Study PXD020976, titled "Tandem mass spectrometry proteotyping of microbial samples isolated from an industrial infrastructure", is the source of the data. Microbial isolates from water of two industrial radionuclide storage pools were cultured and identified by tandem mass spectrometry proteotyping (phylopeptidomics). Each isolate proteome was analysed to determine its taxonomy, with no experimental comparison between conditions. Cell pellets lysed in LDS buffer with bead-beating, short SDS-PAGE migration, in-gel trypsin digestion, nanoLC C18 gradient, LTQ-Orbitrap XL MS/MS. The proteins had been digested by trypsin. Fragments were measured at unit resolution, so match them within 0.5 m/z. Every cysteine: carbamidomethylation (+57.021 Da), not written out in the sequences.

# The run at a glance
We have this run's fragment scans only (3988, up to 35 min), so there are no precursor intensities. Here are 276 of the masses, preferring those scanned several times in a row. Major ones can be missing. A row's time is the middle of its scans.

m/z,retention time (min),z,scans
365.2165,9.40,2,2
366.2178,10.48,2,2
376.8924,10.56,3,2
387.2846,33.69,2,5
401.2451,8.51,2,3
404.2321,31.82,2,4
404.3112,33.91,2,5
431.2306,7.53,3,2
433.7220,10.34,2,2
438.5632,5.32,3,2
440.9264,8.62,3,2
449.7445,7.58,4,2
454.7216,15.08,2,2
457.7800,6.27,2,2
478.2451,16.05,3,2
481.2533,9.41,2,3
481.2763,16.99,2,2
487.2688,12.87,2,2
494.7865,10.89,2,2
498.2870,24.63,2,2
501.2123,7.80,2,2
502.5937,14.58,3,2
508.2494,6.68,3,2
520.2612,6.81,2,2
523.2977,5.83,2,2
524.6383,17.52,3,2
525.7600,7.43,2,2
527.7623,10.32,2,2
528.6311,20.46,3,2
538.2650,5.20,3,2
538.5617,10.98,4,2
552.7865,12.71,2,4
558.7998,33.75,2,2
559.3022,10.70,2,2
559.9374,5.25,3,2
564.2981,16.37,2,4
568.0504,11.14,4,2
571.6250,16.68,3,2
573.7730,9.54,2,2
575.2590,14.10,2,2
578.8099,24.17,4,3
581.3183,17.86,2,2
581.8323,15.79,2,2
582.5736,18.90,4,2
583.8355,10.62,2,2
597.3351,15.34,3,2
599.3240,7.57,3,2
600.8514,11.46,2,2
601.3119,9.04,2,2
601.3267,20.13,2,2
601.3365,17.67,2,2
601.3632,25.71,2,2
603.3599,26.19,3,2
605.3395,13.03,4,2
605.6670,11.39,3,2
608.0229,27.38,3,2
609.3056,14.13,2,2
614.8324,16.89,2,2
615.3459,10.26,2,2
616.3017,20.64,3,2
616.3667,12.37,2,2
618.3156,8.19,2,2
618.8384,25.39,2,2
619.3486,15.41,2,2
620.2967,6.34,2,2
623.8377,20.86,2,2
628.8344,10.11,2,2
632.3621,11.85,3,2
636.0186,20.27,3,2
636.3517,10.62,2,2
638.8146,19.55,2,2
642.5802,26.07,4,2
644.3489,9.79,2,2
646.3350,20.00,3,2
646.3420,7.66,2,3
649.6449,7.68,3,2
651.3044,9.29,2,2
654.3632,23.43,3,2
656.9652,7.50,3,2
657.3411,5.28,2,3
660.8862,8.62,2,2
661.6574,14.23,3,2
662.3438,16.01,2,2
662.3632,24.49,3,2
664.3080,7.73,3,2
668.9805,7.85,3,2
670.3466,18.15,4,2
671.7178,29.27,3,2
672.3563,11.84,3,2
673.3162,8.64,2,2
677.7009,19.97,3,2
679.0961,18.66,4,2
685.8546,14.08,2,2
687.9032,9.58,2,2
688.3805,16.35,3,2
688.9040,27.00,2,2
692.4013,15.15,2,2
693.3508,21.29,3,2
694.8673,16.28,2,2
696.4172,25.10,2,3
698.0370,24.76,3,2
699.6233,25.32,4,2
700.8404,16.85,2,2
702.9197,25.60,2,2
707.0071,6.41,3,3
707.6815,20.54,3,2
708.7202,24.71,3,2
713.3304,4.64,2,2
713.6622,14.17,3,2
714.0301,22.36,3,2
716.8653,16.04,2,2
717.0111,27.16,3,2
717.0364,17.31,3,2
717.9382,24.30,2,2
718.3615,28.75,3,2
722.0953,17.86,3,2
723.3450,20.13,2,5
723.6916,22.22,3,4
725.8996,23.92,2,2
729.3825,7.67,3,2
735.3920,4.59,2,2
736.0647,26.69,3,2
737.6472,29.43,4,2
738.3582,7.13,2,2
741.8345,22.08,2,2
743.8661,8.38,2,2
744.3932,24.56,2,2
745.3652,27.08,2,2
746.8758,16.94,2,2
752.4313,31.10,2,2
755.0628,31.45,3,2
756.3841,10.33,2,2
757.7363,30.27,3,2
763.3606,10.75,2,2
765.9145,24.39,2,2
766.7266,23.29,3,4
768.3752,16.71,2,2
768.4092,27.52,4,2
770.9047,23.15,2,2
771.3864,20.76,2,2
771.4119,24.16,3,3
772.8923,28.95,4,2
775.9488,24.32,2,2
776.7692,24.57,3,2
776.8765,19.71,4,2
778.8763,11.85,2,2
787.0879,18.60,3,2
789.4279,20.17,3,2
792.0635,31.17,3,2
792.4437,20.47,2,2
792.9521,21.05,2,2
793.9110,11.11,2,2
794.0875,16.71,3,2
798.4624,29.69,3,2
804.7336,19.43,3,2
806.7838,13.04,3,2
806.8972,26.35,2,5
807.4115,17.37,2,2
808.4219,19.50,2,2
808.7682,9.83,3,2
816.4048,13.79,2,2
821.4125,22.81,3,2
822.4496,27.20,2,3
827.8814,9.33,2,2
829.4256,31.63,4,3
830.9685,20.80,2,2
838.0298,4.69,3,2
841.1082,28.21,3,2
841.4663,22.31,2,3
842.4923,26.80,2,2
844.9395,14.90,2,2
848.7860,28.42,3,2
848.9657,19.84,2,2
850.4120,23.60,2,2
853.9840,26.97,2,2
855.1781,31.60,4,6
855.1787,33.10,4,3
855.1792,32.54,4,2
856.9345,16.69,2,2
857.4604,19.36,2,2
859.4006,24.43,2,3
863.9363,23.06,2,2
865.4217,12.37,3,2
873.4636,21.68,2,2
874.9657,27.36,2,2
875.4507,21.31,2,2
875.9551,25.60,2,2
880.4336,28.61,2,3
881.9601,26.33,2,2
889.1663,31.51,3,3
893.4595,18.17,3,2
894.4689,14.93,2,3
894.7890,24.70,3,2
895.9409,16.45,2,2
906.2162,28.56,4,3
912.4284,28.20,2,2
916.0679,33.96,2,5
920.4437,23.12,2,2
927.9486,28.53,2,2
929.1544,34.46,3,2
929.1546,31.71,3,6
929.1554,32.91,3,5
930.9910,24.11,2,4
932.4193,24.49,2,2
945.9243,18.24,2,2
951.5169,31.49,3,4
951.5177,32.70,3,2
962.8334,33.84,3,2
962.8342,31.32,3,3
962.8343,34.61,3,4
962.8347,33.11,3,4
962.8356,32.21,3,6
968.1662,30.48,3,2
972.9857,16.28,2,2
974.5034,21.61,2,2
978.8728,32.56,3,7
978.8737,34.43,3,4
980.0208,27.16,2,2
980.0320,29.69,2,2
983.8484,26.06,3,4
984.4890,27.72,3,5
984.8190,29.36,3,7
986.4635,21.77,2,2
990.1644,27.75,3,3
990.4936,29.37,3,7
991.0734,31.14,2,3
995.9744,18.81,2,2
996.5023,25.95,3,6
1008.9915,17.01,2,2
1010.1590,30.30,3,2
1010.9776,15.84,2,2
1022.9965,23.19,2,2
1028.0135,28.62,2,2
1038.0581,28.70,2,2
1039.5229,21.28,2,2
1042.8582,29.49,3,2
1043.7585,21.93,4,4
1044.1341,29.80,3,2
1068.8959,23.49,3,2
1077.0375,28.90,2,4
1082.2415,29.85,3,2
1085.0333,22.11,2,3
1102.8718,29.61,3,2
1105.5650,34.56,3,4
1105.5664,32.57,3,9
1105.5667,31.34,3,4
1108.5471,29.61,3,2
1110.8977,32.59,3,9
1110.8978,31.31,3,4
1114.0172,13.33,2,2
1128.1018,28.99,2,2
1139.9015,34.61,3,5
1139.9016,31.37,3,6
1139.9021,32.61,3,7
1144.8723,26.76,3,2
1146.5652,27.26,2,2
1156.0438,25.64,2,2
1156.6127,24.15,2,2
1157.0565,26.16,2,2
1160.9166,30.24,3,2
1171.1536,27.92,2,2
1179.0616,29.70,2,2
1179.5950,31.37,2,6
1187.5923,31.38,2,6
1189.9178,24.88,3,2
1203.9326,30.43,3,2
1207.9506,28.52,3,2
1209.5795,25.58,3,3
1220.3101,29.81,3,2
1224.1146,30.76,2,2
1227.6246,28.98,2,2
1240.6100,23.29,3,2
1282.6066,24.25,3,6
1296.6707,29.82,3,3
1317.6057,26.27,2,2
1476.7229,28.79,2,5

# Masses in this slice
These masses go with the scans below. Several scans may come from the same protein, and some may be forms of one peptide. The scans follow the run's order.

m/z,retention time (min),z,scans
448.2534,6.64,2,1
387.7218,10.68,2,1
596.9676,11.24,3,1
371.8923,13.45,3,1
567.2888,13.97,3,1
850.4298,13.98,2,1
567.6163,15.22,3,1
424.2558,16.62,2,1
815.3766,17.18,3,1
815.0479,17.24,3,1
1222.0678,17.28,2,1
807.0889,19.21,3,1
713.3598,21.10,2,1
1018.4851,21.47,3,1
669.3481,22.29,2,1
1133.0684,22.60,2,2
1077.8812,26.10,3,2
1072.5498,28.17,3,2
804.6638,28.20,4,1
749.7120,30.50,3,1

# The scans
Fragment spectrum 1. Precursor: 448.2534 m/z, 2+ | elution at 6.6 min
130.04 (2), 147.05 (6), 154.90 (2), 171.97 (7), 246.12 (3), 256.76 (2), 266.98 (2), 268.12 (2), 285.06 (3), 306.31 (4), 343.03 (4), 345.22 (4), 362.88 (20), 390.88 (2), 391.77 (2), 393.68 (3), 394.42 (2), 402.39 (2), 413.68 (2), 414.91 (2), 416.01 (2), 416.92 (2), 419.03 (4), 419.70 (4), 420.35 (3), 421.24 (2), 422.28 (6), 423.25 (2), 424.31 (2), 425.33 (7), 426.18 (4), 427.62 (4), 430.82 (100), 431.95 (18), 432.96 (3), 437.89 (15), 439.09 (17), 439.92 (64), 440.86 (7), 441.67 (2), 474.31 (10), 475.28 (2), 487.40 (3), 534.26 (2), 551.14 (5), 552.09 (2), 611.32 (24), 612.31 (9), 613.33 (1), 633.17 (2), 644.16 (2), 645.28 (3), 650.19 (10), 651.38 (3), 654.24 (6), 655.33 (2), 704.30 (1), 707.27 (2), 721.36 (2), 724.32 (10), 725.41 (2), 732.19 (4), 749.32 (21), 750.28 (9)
Fragment assignments: 147.05 y1, 154.90 b2-NH3, 171.97 b2, 246.12 y2, 268.12 b3-NH3, 285.06 b3, 345.22 y3, 362.88 y6^2, 419.70 y7^2, 422.28 b4, 439.09 parent-H2O^2, 474.31 y4, 475.28 y4 iso1, 551.14 b5, 552.09 b5 iso1, 611.32 y5, 612.31 y5 iso1, 650.19 b6, 651.38 b6 iso1, 721.36 a7, 724.32 y6, 725.41 y6 iso1, 749.32 b7, 750.28 b7 iso1
Top hit: GNLHEVVK
Estimated probability: 99%
Other candidates: none close
From: Cell division protein FtsA (ftsA, A0A1C0XL85, Ralstonia pickettii)

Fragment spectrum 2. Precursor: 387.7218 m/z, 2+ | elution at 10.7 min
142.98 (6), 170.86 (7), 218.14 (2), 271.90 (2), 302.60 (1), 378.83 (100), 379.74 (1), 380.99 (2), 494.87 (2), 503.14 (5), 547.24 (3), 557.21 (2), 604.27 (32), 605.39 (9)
Fragment assignments: 142.98 a2, 170.86 b2, 218.14 y2, 271.90 b3, 378.83 parent-H2O^2, 503.14 y5, 557.21 b6, 604.27 y6, 605.39 y6 iso1
Top hit: GITGLDAK
Estimated probability: 90%
Other candidates: none close
From: Porin (oprB, A0A2P4RBE3, Ralstonia pickettii)

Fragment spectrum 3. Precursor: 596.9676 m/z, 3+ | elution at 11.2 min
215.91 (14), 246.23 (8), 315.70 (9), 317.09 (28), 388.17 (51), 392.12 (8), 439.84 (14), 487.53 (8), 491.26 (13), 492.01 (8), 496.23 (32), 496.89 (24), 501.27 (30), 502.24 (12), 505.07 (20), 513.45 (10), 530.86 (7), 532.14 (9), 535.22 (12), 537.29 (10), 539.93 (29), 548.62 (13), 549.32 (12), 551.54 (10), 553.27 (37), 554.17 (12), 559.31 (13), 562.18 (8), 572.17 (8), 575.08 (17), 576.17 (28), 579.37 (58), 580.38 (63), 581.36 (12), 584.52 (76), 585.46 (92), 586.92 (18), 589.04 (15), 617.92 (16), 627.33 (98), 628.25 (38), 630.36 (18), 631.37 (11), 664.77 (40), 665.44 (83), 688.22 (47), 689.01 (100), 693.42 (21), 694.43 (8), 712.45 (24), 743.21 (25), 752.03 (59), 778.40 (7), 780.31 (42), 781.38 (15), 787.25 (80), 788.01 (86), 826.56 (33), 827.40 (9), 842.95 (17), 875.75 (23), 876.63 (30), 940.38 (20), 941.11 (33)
Fragment assignments: 215.91 b2, 439.84 b8-H2O^2, 537.29 y4, 539.93 b10-H2O^2, 548.62 b10^2, 617.92 b12-H2O^2, 688.22 y12^2, 693.42 y6, 694.43 y6 iso1, 752.03 y13^2, 778.40 y14-H2O^2, 780.31 y7, 781.38 y7 iso1, 787.25 y14^2
Top hit: NTAQTDHQISVGVQYK
Estimated probability: 90%
Other candidates: none close
From: Porin (oprB, A0A2P4RBE3, Ralstonia pickettii)

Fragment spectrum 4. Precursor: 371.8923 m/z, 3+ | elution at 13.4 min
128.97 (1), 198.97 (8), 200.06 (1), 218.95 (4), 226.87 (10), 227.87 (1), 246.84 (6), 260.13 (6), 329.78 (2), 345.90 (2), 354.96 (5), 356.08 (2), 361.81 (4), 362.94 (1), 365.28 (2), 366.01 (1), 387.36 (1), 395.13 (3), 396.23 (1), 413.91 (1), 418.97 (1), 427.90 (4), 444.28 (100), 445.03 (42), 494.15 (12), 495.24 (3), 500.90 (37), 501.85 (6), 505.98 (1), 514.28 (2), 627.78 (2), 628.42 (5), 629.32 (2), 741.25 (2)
Fragment assignments: 198.97 a2, 226.87 b2, 260.13 y2, 444.28 y7^2, 500.90 y8^2
Top hit: LLNDRLEIK
Estimated probability: 99%
Other candidates: none close
From: Porin (oprB, A0A2P4RBE3, Ralstonia pickettii)

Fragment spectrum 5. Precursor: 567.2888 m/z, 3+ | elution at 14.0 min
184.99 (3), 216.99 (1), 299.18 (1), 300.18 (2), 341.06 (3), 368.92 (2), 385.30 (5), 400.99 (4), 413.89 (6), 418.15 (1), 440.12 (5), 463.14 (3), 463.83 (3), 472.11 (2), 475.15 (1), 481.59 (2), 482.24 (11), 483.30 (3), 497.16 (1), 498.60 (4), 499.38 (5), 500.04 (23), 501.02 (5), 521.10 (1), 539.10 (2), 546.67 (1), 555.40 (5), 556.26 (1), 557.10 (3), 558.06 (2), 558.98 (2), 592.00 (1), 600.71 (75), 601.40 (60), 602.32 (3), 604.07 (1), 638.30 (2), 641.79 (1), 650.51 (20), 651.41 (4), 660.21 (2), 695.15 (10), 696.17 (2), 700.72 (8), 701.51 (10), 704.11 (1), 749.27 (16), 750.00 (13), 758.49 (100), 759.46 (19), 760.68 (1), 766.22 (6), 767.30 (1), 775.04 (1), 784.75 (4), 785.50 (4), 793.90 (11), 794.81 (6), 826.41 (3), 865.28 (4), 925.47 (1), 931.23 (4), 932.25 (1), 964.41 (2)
Fragment assignments: 184.99 b2, 385.30 y7^2, 413.89 y8^2, 463.14 y9^2, 482.24 b5-H2O, 483.30 b5-H2O iso1, 500.04 b5 or y15-H2O^3, 557.10 b6, 558.06 b6 iso1, 600.71 y12^2, 650.51 y13^2, 749.27 y15-H2O^2, 758.49 y15^2, 793.90 y16^2, 826.41 y8
Top hit: LADTVGFAVGATHNNGR
Estimated probability: 99%
Other candidates: none close
From: Porin (oprB, A0A2P4RBE3, Ralstonia pickettii)

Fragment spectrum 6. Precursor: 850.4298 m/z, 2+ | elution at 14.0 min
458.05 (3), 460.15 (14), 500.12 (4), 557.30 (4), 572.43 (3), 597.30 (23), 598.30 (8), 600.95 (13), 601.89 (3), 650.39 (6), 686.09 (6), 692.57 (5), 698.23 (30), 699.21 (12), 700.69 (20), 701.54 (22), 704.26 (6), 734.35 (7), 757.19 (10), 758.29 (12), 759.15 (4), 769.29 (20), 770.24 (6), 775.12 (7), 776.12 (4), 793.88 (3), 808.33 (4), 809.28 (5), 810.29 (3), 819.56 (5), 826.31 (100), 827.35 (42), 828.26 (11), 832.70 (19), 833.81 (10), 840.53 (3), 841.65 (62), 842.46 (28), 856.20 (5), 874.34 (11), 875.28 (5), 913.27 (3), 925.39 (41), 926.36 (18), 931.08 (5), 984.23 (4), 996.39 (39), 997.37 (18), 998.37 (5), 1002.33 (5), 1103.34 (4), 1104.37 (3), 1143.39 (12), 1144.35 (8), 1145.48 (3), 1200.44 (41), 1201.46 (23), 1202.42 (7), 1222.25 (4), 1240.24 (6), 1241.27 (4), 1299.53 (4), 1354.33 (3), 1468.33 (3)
The same neutral mass as scan 5, in a different charge state and at about the same time. The peaks in common include that scan's b6, y8, y12^2, y13^2 and y16^2.
Fragment assignments: 460.15 y4, 500.12 b5, 557.30 b6, 597.30 y5, 598.30 y5 iso1, 600.95 y12^2, 650.39 y13^2, 698.23 y6, 699.21 y6 iso1, 700.69 y14^2, 704.26 b7, 757.19 b8-H2O, 758.29 y15^2 or b8-NH3, 769.29 y7, 770.24 y7 iso1, 793.88 y16^2, 808.33 y8-H2O, 809.28 y8-NH3, 810.29 y8-NH3 iso1, 826.31 y8, 827.35 y8 iso1, 841.65 parent-H2O^2, 874.34 b9, 875.28 b9 iso1, 925.39 y9, 926.36 y9 iso1, 996.39 y10, 997.37 y10 iso1, 1002.33 b11, 1103.34 b12, 1104.37 b12 iso1, 1143.39 y11, 1144.35 y11 iso1, 1200.44 y12, 1201.46 y12 iso1, 1299.53 y13
Top hit: LADTVGFAVGATHNNGR
Estimated probability: 99%
Other candidates: none close
From: Porin (oprB, A0A2P4RBE3, Ralstonia pickettii)

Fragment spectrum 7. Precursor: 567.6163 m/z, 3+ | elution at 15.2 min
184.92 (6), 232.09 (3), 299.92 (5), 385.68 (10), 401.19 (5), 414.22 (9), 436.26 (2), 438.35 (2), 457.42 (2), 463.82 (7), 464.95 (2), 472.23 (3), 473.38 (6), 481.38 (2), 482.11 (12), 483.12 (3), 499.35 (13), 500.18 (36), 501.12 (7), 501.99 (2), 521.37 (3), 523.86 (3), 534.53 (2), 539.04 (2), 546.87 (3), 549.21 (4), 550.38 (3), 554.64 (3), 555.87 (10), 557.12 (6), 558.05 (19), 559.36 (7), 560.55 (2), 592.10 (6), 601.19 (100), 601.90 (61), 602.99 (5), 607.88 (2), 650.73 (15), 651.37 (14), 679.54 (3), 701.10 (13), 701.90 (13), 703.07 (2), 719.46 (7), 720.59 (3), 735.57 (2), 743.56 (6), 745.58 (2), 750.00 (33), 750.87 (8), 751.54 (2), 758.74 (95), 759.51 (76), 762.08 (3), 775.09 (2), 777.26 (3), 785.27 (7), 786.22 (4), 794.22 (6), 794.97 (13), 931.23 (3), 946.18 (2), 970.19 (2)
Against scan 6, the neutral mass is about 0.98 Da heavier. The peaks in common include scan 6's b5, y12^2, y13^2 and y14^2.
Fragment assignments: 232.09 y2, 385.68 y7^2, 401.19 b4, 414.22 y8^2, 463.82 y9^2, 482.11 b5-H2O, 483.12 b5-H2O iso1, 499.35 y10^2, 500.18 b5, 501.12 b5 iso1, 601.19 y12^2, 650.73 y13^2, 701.10 y14^2, 735.57 b15^2, 750.00 y15-H2O^2, 758.74 y15^2
Top hit: LADTVGFAVGATHNN(deam)GR
Estimated probability: 75%
Other candidates: LADTVGFAVGATHN(deam)NGR (15%)
Too few site-determining ions to place the modification firmly.
From: Porin (oprB, A0A2P4RBE3, Ralstonia pickettii)

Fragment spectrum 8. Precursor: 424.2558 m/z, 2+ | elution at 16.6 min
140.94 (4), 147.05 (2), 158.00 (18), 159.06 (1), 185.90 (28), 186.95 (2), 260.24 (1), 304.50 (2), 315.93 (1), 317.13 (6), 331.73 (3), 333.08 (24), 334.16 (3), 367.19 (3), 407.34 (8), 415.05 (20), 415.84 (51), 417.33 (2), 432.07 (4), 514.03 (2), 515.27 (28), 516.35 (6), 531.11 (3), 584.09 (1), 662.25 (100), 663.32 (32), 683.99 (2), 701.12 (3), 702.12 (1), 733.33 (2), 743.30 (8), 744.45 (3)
Fragment assignments: 147.05 y1, 158.00 a2, 185.90 b2, 317.13 y3, 331.73 y6^2, 333.08 b3, 367.19 y7^2, 432.07 b4, 515.27 y5, 516.35 y5 iso1, 531.11 b5, 662.25 y6, 663.32 y6 iso1, 701.12 b7, 702.12 b7 iso1, 733.33 y7
Top hit: NAFVVGLK
Estimated probability: 99%
Other candidates: none close
From: Porin (oprB, A0A2P4RBE3, Ralstonia pickettii)

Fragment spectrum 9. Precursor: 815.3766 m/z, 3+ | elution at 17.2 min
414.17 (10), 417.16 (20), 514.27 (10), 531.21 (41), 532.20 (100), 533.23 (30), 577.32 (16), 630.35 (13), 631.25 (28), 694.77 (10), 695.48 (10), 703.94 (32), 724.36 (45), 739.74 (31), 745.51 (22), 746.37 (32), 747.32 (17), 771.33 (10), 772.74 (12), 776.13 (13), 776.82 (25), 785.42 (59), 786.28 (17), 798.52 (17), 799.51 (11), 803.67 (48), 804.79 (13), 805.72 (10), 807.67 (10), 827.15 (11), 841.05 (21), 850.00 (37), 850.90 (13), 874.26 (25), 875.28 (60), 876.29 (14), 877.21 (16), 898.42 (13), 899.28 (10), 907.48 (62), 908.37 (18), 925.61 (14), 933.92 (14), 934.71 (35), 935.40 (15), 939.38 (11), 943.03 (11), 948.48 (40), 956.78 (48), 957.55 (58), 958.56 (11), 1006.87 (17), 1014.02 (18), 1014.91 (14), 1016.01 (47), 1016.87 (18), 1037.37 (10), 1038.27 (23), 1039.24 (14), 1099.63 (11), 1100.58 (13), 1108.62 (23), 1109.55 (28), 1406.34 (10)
Fragment assignments: 414.17 b4, 417.16 y4, 514.27 y5-H2O, 532.20 y5, 533.23 y5 iso1, 577.32 b5, 631.25 y6, 694.77 b13-H2O^2, 703.94 b13^2, 739.74 y19^3, 746.37 y7, 747.32 y7 iso1, 772.74 y20^3, 785.42 b14^2, 827.15 y15^2, 841.05 b15-H2O^2, 850.00 b15^2, 875.28 y8, 876.29 y8 iso1, 877.21 y16^2, 898.42 b16-H2O^2, 907.48 b16^2, 934.71 y17^2, 956.78 b17^2, 1016.01 y18^2, 1038.27 y9, 1039.24 y9 iso1
Top hit: AGVWYNTSNGKDLYEDVN(deam)GNAR
Estimated probability: 85%
Other candidates: AGVWYNTSNGKDLYEDVNGN(deam)AR (10%)
Too few site-determining ions to place the modification firmly.
From: Porin (oprB, A0A2P4RBE3, Ralstonia pickettii)

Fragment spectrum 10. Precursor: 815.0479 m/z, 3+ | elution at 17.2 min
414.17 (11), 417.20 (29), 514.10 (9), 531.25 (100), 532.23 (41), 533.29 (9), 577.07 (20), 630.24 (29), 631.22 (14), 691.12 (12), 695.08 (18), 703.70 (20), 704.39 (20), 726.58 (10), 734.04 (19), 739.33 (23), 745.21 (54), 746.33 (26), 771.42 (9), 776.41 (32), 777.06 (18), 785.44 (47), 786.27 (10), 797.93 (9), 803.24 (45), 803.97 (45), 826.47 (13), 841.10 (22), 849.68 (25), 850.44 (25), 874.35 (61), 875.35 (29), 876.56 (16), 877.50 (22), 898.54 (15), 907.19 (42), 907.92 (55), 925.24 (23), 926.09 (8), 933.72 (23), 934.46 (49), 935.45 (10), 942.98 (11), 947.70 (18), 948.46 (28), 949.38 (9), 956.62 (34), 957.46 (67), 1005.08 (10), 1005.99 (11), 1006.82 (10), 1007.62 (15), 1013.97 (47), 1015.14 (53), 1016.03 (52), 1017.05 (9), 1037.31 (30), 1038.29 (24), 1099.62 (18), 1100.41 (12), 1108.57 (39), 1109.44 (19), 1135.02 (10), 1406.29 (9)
Against scan 9, this peptide measures about 0.99 Da lighter. Recurring here: scan 9's b4, b5, b13^2, b14^2, b16^2 and y4.
Fragment assignments: 414.17 b4, 417.20 y4, 531.25 y5, 532.23 y5 iso1, 577.07 b5, 630.24 y6, 631.22 y6 iso1, 691.12 b6, 703.70 b13^2, 745.21 y7, 746.33 y7 iso1, 776.41 b14-H2O^2, 785.44 b14^2, 826.47 y15^2, 874.35 y8, 875.35 y8 iso1, 898.54 b16-H2O^2, 907.19 b16^2, 1005.08 b18-H2O^2, 1013.97 b18^2, 1015.14 y18^2, 1037.31 y9, 1038.29 y9 iso1, 1099.62 b20^2 or y19-H2O^2, 1108.57 y19^2, 1135.02 b21^2
Top hit: AGVWYNTSNGKDLYEDVNGNAR
Estimated probability: 99%
Other candidates: none close
From: Porin (oprB, A0A2P4RBE3, Ralstonia pickettii)

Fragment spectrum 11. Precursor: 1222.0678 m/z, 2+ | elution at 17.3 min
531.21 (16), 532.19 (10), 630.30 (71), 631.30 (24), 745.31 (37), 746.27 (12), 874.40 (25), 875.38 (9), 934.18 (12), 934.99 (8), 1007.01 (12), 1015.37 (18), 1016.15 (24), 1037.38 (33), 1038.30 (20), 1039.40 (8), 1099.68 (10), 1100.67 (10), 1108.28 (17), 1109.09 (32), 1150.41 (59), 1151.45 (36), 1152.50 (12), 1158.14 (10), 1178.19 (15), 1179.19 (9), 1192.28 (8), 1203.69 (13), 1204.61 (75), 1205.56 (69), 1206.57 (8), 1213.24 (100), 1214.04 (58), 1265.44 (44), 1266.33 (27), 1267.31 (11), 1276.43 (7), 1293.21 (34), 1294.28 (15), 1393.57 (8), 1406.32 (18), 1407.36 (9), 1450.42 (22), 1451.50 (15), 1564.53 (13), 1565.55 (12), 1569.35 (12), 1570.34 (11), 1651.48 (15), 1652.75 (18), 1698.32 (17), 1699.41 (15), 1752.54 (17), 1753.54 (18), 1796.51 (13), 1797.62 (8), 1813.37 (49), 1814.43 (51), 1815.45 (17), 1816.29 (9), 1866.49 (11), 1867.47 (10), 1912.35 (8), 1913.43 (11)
The same neutral mass as scan 10, in a different charge state and at about the same time. Shared peaks include that scan's y5, y6, y7, y8, y9, y18^2 and y19^2.
Fragment assignments: 531.21 y5, 630.30 y6, 631.30 y6 iso1, 745.31 y7, 746.27 y7 iso1, 874.40 y8, 875.38 y8 iso1, 1015.37 y18^2, 1037.38 y9, 1038.30 y9 iso1, 1108.28 y19^2, 1150.41 y10, 1151.45 y10 iso1, 1158.14 y20^2, 1213.24 parent-H2O^2, 1265.44 y11, 1266.33 y11 iso1, 1276.43 b12-NH3, 1393.57 y12, 1406.32 b13, 1407.36 b13 iso1, 1450.42 y13, 1451.50 y13 iso1, 1564.53 y14, 1565.55 y14 iso1, 1651.48 y15, 1752.54 y16, 1753.54 y16 iso1, 1796.51 b16-NH3, 1797.62 b16-NH3 iso1, 1866.49 y17, 1867.47 y17 iso1
Top hit: AGVWYNTSNGKDLYEDVNGNAR
Estimated probability: 99%
Other candidates: none close
From: Porin (oprB, A0A2P4RBE3, Ralstonia pickettii)

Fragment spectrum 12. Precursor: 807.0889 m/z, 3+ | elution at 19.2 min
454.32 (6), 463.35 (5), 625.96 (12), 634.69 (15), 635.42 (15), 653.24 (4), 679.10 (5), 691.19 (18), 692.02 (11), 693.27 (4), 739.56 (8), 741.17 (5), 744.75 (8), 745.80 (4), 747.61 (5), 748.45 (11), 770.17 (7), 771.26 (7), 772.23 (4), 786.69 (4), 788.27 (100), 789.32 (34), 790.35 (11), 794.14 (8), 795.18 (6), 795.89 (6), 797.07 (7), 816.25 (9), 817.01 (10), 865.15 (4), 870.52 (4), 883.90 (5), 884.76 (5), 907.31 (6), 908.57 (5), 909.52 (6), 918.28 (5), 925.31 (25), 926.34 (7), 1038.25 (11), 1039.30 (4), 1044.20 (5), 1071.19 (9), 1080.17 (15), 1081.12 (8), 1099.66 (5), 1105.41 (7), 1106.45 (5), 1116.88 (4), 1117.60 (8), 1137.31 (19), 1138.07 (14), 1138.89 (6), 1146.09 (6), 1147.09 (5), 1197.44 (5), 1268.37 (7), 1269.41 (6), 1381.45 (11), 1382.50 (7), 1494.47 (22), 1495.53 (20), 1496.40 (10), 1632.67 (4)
Fragment assignments: 625.96 b10-H2O^2, 634.69 b10^2, 653.24 b5, 691.19 y7, 788.27 y8, 789.32 y8 iso1, 816.25 b13^2, 865.15 b14^2, 883.90 y16^2, 907.31 y9-H2O, 925.31 y9, 926.34 y9 iso1, 1038.25 y10, 1039.30 y10 iso1, 1071.19 b19-H2O^2, 1080.17 b19^2, 1105.41 b9, 1106.45 b9 iso1, 1116.88 y19^2, 1137.31 b20^2, 1268.37 b10, 1269.41 b10 iso1, 1381.45 b11, 1382.50 b11 iso1, 1494.47 b12, 1495.53 b12 iso1
Top hit: SVYFRPNLQYILHPGGTSQNK
Estimated probability: 99%
Other candidates: none close
From: Porin (oprB, A0A2P4RBE3, Ralstonia pickettii)

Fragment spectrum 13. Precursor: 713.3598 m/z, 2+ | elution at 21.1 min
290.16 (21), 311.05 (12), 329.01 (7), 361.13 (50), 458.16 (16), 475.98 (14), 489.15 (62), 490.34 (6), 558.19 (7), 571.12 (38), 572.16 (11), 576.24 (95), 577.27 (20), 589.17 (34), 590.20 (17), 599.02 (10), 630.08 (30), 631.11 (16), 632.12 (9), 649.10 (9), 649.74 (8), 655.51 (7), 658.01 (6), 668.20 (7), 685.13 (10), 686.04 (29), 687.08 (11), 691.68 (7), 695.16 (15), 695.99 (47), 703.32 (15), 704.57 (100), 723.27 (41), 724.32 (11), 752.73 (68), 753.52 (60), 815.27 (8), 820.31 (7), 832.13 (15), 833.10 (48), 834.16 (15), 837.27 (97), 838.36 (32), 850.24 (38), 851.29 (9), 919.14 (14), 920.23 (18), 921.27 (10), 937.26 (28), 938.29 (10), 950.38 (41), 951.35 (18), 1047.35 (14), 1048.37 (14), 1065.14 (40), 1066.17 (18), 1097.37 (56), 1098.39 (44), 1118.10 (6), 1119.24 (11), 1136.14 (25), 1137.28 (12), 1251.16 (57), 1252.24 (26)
Fragment assignments: 290.16 y2, 311.05 b4-H2O, 329.01 b4, 361.13 y3, 458.16 b5-H2O, 475.98 b5, 489.15 y4, 490.34 y4 iso1, 558.19 y5-H2O, 571.12 b6-H2O, 572.16 b6-H2O iso1, 576.24 y5, 577.27 y5 iso1, 589.17 b6, 590.20 b6 iso1, 599.02 y10^2, 649.74 y11^2, 685.13 b7-H2O or y12^2, 703.32 b7, 704.57 parent-H2O^2, 723.27 y6, 724.32 y6 iso1, 820.31 y7-NH3, 837.27 y7, 838.36 y7 iso1, 850.24 b8, 851.29 b8 iso1, 920.23 b9-NH3, 921.27 b9-NH3 iso1, 937.26 b9, 938.29 b9 iso1, 950.38 y8, 951.35 y8 iso1, 1047.35 b10-H2O, 1048.37 b10-NH3, 1097.37 y9, 1098.39 y9 iso1
Top hit: GATVFLNFSQADR
Estimated probability: 99%
Other candidates: none close
From: Porin (oprB, A0A2P4RBE3, Ralstonia pickettii)

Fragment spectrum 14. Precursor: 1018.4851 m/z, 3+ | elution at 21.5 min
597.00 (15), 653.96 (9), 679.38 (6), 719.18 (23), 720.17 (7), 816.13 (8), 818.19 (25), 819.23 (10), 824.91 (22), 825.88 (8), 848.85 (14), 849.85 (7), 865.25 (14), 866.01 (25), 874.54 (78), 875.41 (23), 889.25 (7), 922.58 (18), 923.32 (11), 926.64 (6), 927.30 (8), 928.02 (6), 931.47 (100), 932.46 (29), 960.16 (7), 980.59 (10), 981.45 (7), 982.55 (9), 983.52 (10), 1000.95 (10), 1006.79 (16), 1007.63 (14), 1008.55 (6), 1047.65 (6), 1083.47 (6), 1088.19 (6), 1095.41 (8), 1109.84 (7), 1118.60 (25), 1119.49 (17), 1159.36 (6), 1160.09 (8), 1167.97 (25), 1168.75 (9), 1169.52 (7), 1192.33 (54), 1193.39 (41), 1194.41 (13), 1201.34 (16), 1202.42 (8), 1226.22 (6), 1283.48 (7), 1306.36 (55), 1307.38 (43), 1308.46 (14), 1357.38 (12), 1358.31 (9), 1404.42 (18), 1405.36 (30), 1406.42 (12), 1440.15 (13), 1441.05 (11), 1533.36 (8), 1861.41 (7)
Fragment assignments: 679.38 b13^2, 719.18 y6, 720.17 y6 iso1, 818.19 y7, 819.23 y7 iso1, 824.91 b15^2, 848.85 y14^2, 865.25 b16-H2O^2, 874.54 b16^2, 889.25 b8, 927.30 y16^2, 931.47 b17^2, 960.16 b9, 983.52 y17^2, 1047.65 y18^2, 1088.19 b10, 1095.41 y9, 1118.60 b20^2, 1167.97 b21^2, 1192.33 y10, 1193.39 y10 iso1, 1201.34 b11, 1202.42 b11 iso1, 1283.48 b23^2, 1306.36 y11, 1307.38 y11 iso1, 1357.38 b13, 1358.31 b13 iso1, 1404.42 b25^2, 1405.36 y12, 1406.42 y12 iso1, 1440.15 b26^2
Top hit: VHTSAETYAQIGVYQVNPNYVDDGWAR
Estimated probability: 99%
Other candidates: none close
From: Porin (oprB, A0A2P4RBE3, Ralstonia pickettii)

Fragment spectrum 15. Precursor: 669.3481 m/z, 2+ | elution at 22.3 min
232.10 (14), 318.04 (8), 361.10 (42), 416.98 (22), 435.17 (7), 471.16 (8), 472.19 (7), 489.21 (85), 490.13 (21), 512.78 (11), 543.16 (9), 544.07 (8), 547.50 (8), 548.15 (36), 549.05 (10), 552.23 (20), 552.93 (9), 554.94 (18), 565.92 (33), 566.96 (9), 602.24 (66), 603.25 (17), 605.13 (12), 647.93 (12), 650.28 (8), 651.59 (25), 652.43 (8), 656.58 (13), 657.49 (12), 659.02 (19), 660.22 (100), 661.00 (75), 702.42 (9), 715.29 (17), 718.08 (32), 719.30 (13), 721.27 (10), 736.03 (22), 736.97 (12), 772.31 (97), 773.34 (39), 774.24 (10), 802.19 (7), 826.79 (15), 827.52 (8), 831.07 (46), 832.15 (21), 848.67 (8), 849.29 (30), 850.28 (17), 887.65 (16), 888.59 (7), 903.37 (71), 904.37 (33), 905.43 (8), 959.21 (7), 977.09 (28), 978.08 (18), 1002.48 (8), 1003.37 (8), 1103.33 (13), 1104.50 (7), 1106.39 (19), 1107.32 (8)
Fragment assignments: 232.10 y2, 318.04 b3-H2O, 361.10 y3, 435.17 b4, 471.16 y4-H2O, 489.21 y4, 490.13 y4 iso1, 548.15 b5-H2O, 549.05 b5-H2O iso1, 552.23 y10^2, 602.24 y5, 603.25 y5 iso1, 605.13 b6-H2O, 660.22 parent-H2O^2, 715.29 y6, 772.31 y7, 773.34 y7 iso1, 849.29 b8, 850.28 b8 iso1, 903.37 y8, 904.37 y8 iso1, 1002.48 y9, 1103.33 y10, 1104.50 y10 iso1, 1106.39 b10, 1107.32 b10 iso1
Top hit: YATVMGLLQEGR
Estimated probability: 99%
Other candidates: none close
From: Cell division protein FtsA (ftsA, A0A1C0XL85, Ralstonia pickettii)

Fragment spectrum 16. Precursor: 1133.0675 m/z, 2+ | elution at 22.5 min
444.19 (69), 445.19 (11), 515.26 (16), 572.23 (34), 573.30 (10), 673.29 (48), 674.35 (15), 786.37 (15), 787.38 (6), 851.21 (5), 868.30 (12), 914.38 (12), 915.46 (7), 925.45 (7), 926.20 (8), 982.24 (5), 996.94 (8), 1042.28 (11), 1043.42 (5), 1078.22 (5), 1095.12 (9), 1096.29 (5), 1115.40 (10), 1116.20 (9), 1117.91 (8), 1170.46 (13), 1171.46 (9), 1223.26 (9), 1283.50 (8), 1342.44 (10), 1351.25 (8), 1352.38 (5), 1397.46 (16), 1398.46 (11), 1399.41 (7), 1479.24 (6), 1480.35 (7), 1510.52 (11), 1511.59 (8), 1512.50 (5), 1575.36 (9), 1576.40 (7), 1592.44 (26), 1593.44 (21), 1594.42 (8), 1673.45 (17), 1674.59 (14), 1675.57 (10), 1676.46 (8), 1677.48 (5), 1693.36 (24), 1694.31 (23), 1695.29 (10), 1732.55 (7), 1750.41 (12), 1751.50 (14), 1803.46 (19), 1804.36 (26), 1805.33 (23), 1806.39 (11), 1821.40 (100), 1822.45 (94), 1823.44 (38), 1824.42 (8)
Fragment assignments: 444.19 y4, 445.19 y4 iso1, 515.26 y5, 572.23 y6, 573.30 y6 iso1, 673.29 y7, 674.35 y7 iso1, 786.37 y8, 787.38 y8 iso1, 851.21 b8-NH3, 868.30 b8, 914.38 y9, 982.24 b9, 996.94 y18^2, 1042.28 y10, 1043.42 y10 iso1, 1170.46 y11, 1171.46 y11 iso1, 1223.26 b11, 1283.50 y12, 1397.46 y13, 1398.46 y13 iso1, 1510.52 y14, 1511.59 y14 iso1
Top hit: SGQYGVYLNLQQQITGAPDGR
Estimated probability: 99%
Other candidates: none close
From: Porin (oprB, A0A2P4RBE3, Ralstonia pickettii)

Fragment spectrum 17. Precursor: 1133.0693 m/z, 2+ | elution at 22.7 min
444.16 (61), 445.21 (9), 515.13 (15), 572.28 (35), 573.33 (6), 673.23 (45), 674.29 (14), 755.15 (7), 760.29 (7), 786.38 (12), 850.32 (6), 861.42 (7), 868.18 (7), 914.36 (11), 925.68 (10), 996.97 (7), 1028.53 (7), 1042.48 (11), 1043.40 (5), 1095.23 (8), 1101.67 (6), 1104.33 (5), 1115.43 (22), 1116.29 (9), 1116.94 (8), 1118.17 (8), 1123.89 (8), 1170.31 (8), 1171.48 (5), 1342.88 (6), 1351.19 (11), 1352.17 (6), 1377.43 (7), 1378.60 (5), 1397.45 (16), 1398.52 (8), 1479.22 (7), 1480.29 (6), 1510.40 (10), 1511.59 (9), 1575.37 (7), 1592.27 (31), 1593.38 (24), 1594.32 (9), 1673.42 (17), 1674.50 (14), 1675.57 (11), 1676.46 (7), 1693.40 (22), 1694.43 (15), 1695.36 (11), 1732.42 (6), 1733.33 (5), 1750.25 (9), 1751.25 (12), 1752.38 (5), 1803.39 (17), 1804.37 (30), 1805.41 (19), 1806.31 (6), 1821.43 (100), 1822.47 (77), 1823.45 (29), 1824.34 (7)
Same precursor as scan 16 and at about the same time. Shared peaks include that scan's y7, y8, y9, y10, y11, y13, y14 and y18^2.
Fragment assignments: 444.16 y4, 445.21 y4 iso1, 515.13 y5, 572.28 y6, 573.33 y6 iso1, 673.23 y7, 674.29 y7 iso1, 755.15 b7, 786.38 y8, 850.32 b8-H2O, 868.18 b8, 914.36 y9, 996.97 y18^2, 1042.48 y10, 1043.40 y10 iso1, 1095.23 b10, 1123.89 parent-H2O^2, 1170.31 y11, 1171.48 y11 iso1, 1397.45 y13, 1398.52 y13 iso1, 1510.40 y14, 1511.59 y14 iso1
Top hit: SGQYGVYLNLQQQITGAPDGR
Estimated probability: 99%
Other candidates: none close
From: Porin (oprB, A0A2P4RBE3, Ralstonia pickettii)

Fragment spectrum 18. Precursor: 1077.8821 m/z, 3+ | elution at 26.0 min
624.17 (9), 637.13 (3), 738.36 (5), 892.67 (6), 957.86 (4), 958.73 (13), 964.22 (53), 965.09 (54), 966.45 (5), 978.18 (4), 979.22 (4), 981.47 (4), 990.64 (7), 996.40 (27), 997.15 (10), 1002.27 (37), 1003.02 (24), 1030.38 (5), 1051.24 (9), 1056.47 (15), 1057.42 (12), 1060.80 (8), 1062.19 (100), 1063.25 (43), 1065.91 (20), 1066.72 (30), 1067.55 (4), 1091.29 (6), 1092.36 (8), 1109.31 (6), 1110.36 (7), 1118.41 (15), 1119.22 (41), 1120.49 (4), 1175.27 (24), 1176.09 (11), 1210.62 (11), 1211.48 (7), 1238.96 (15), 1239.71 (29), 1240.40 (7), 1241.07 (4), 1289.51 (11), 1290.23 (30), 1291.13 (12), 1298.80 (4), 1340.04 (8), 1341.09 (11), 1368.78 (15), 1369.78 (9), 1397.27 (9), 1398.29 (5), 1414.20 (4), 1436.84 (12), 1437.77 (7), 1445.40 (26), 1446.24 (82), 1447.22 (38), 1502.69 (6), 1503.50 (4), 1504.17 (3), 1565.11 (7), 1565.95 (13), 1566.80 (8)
Fragment assignments: 624.17 y11^2, 738.36 b8-NH3, 892.67 y15^2, 964.22 y27^3, 996.40 b11, 1002.27 y28^3, 1062.19 y18^2, 1118.41 y19^2, 1175.27 y20^2, 1210.62 y21^2, 1238.96 y22^2, 1289.51 y23^2, 1340.04 y24^2, 1368.78 y25^2 or b26^2, 1397.27 y26^2 or b27^2, 1436.84 y27-H2O^2, 1502.69 y28^2
Top hit: LNNPGGTTGALIPLEFGWM(ox)PTIEGRPGTYR
Estimated probability: 85%
Other candidates: something else (15%)
From: Porin (oprB, A0A2P4RBE3, Ralstonia pickettii)

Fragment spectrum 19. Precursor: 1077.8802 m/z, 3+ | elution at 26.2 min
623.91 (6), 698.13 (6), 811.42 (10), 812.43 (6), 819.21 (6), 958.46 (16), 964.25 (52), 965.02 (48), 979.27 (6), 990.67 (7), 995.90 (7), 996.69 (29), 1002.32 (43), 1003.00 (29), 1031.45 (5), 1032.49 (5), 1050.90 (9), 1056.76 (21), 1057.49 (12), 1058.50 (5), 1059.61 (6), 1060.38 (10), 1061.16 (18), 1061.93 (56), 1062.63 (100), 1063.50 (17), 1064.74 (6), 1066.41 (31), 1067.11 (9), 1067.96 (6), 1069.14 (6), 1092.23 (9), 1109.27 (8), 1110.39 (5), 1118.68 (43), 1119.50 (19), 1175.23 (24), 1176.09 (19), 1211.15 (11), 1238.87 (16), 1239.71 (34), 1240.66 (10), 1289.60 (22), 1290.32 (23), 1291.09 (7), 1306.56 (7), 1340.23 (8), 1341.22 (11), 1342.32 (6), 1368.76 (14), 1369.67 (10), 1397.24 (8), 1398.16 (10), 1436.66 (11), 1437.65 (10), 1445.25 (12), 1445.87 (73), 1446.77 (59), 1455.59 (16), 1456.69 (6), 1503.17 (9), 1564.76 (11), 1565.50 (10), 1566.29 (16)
Same precursor as scan 18 and at about the same time. Shared peaks include scan 18's y18^2, y19^2, y20^2, y23^2, y24^2, y27^3, y28^2 and y28^3.
Fragment assignments: 623.91 y11^2, 964.25 y27^3, 1002.32 y28^3, 1031.45 y9-NH3, 1061.93 y18^2, 1118.68 y19^2, 1175.23 y20^2, 1289.60 y23^2, 1340.23 y24^2, 1368.76 y25^2 or b26^2, 1397.24 y26^2 or b27^2, 1445.87 y27^2, 1503.17 y28^2
Top hit: LNNPGGTTGALIPLEFGWM(ox)PTIEGRPGTYR
Estimated probability: 90%
Other candidates: none close
From: Porin (oprB, A0A2P4RBE3, Ralstonia pickettii)

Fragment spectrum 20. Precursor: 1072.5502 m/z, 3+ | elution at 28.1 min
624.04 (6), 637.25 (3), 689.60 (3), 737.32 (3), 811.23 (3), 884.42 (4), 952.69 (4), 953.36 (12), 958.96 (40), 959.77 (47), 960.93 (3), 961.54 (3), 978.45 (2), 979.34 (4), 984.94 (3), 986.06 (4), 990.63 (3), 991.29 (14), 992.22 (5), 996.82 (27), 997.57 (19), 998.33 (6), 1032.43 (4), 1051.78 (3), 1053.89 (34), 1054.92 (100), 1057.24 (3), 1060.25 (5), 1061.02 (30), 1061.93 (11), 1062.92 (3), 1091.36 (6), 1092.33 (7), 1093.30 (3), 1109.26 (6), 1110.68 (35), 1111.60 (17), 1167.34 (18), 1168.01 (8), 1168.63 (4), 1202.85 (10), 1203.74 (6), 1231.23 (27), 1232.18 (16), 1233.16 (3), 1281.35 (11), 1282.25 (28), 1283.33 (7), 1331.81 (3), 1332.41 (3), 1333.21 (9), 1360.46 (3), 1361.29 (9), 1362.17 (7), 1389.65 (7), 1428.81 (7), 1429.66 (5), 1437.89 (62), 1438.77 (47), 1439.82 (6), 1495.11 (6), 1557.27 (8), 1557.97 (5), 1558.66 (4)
Compared with scan 19, the neutral mass is about 15.99 Da lighter. Shifted by that mass, divided by the ion's charge: that scan's y18^2 to 1053.89, y19^2 to 1110.68, y20^2 to 1167.34, y24^2 to 1332.41, y27^2 to 1437.89.
Fragment assignments: 637.25 b7-NH3, 737.32 b8-H2O, 884.42 y15^2, 958.96 y27^3, 978.45 b11-H2O, 1053.89 y18^2, 1110.68 y19^2, 1167.34 y20^2, 1202.85 y21^2, 1231.23 y22^2, 1332.41 y24^2, 1437.89 y27^2
Top hit: LNNPGGTTGALIPLEFGWMPTIEGRPGTYR
Estimated probability: 99%
Other candidates: none close
From: Porin (oprB, A0A2P4RBE3, Ralstonia pickettii)

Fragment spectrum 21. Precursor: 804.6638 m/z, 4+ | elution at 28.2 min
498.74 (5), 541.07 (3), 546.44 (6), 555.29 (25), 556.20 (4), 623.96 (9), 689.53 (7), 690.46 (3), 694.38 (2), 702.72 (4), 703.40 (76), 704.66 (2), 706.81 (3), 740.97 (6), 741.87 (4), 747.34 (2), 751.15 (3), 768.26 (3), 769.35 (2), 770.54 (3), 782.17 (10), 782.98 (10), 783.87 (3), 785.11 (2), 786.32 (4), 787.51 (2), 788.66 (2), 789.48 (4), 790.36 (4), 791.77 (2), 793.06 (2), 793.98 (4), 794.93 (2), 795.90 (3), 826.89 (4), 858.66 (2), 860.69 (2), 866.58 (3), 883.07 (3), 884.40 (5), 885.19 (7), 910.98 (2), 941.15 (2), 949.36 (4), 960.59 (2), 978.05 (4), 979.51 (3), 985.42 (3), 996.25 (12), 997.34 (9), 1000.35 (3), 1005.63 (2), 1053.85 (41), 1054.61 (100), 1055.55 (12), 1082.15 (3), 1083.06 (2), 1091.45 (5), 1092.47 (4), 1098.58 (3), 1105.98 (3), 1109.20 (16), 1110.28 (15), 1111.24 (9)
Fragment assignments: 555.29 b12^2, 623.96 y11^2, 703.40 y18^3, 1053.85 y18^2
Top hit: LNNPGGTTGALIPLEFGWMPTIEGRPGTYR
Estimated probability: 90%
Other candidates: none close
From: Porin (oprB, A0A2P4RBE3, Ralstonia pickettii)

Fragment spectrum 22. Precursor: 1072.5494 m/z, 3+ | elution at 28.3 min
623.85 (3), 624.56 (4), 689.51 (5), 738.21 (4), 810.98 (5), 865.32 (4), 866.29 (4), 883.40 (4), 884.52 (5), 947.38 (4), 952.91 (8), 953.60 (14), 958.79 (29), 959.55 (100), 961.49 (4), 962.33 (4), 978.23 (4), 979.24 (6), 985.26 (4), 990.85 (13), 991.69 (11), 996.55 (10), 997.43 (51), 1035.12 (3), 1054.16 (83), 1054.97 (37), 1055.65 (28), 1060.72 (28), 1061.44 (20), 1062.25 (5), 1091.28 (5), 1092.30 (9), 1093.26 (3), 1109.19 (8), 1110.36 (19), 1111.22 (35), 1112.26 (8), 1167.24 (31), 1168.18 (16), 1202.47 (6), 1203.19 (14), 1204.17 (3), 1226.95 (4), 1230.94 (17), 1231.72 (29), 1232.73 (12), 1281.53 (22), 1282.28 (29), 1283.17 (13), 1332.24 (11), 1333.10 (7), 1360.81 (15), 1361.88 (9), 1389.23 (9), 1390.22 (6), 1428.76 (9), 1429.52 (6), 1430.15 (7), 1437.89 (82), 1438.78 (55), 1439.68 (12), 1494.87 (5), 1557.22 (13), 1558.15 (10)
Same precursor as scan 20 and at about the same time. The peaks in common include scan 20's y15^2, y18^2, y20^2, y22^2, y24^2 and y27^2.
Fragment assignments: 623.85 y11^2, 689.51 y12^2, 810.98 y14^2, 865.32 b10-H2O, 883.40 b10, 884.52 y15^2, 996.55 b11, 1054.16 y18^2, 1167.24 y20^2, 1230.94 y22^2, 1281.53 y23^2, 1332.24 y24^2, 1360.81 y25^2 or b26^2, 1389.23 y26^2 or b27^2, 1428.76 y27-H2O^2, 1437.89 y27^2, 1494.87 y28^2
Top hit: LNNPGGTTGALIPLEFGWMPTIEGRPGTYR
Estimated probability: 98%
Other candidates: none close
From: Porin (oprB, A0A2P4RBE3, Ralstonia pickettii)

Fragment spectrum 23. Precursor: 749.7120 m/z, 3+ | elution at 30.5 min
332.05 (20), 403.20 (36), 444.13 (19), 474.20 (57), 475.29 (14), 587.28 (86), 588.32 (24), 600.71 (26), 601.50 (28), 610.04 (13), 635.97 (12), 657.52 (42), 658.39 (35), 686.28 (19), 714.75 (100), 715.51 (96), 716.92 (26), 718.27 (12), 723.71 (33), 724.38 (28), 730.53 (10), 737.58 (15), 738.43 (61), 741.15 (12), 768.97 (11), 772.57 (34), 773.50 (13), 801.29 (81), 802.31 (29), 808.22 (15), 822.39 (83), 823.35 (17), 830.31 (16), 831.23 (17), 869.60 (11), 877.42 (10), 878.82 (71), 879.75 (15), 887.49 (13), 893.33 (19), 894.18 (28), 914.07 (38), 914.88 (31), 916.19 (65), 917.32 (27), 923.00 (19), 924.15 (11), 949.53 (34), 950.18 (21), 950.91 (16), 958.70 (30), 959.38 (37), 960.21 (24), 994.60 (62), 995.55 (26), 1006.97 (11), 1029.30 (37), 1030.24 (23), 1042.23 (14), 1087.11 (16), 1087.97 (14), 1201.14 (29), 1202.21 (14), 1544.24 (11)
Fragment assignments: 332.05 y3, 403.20 y4, 444.13 b4-H2O, 474.20 y5, 475.29 y5 iso1, 587.28 y6, 588.32 y6 iso1, 600.71 b11-H2O^2, 610.04 b11^2, 635.97 y12^2, 686.28 y7, 714.75 b13-H2O^2, 723.71 b13^2, 801.29 y8, 802.31 y8 iso1, 830.31 b8-H2O, 831.23 b8-NH3 or b15^2, 887.49 b16^2, 893.33 y17^2, 914.07 b17-H2O^2, 916.19 y9, 917.32 y9 iso1, 923.00 b17^2, 949.53 b18-H2O^2, 950.91 y18^2, 958.70 b18^2, 994.60 y19^2, 1029.30 y10, 1030.24 y10 iso1
Top hit: QMSDSGELEKIIDDVLAANAK
Estimated probability: 99%
Other candidates: none close
From: Aspartyl/glutamyl-tRNA(Asn/Gln) amidotransferase subunit B (gatB, B2U7W0, Ralstonia pickettii)

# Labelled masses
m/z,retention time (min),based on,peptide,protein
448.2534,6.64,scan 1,GNLHEVVK,ftsA
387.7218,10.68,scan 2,GITGLDAK,oprB
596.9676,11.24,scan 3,NTAQTDHQISVGVQYK,oprB
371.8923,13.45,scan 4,LLNDRLEIK,oprB
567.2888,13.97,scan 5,LADTVGFAVGATHNNGR,oprB
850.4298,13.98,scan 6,LADTVGFAVGATHNNGR,oprB
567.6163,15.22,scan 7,LADTVGFAVGATHNN(deam)GR (site uncertain),oprB
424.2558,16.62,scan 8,NAFVVGLK,oprB
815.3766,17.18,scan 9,AGVWYNTSNGKDLYEDVN(deam)GNAR (site uncertain),oprB
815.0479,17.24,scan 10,AGVWYNTSNGKDLYEDVNGNAR,oprB
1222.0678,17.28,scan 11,AGVWYNTSNGKDLYEDVNGNAR,oprB
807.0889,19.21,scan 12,SVYFRPNLQYILHPGGTSQNK,oprB
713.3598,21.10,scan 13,GATVFLNFSQADR,oprB
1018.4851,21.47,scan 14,VHTSAETYAQIGVYQVNPNYVDDGWAR,oprB
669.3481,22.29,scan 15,YATVMGLLQEGR,ftsA
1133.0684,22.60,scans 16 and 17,SGQYGVYLNLQQQITGAPDGR,oprB
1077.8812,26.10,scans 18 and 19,LNNPGGTTGALIPLEFGWM(ox)PTIEGRPGTYR,oprB
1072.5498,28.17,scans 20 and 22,LNNPGGTTGALIPLEFGWMPTIEGRPGTYR,oprB
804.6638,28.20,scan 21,LNNPGGTTGALIPLEFGWMPTIEGRPGTYR,oprB
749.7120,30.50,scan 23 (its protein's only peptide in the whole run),QMSDSGELEKIIDDVLAANAK,gatB (rests on one peptide)

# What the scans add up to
- Scans 1 and 15: 2 peptides of Cell division protein FtsA (ftsA, A0A1C0XL85, Ralstonia pickettii). These scans cover residues 357-364 and 368-379 of its 410 residues.
- Scans 2, 3, 4, 5, 6, 7, 8, 9, 10, 11, 12, 13, 14, 16, 17, 18, 19, 20, 21 and 22: 11 peptides of Porin (oprB, A0A2P4RBE3, Ralstonia pickettii). These scans cover residues 159-167, 216-242, 248-307, 310-359, 365-381 and 418-446 of its 451 residues.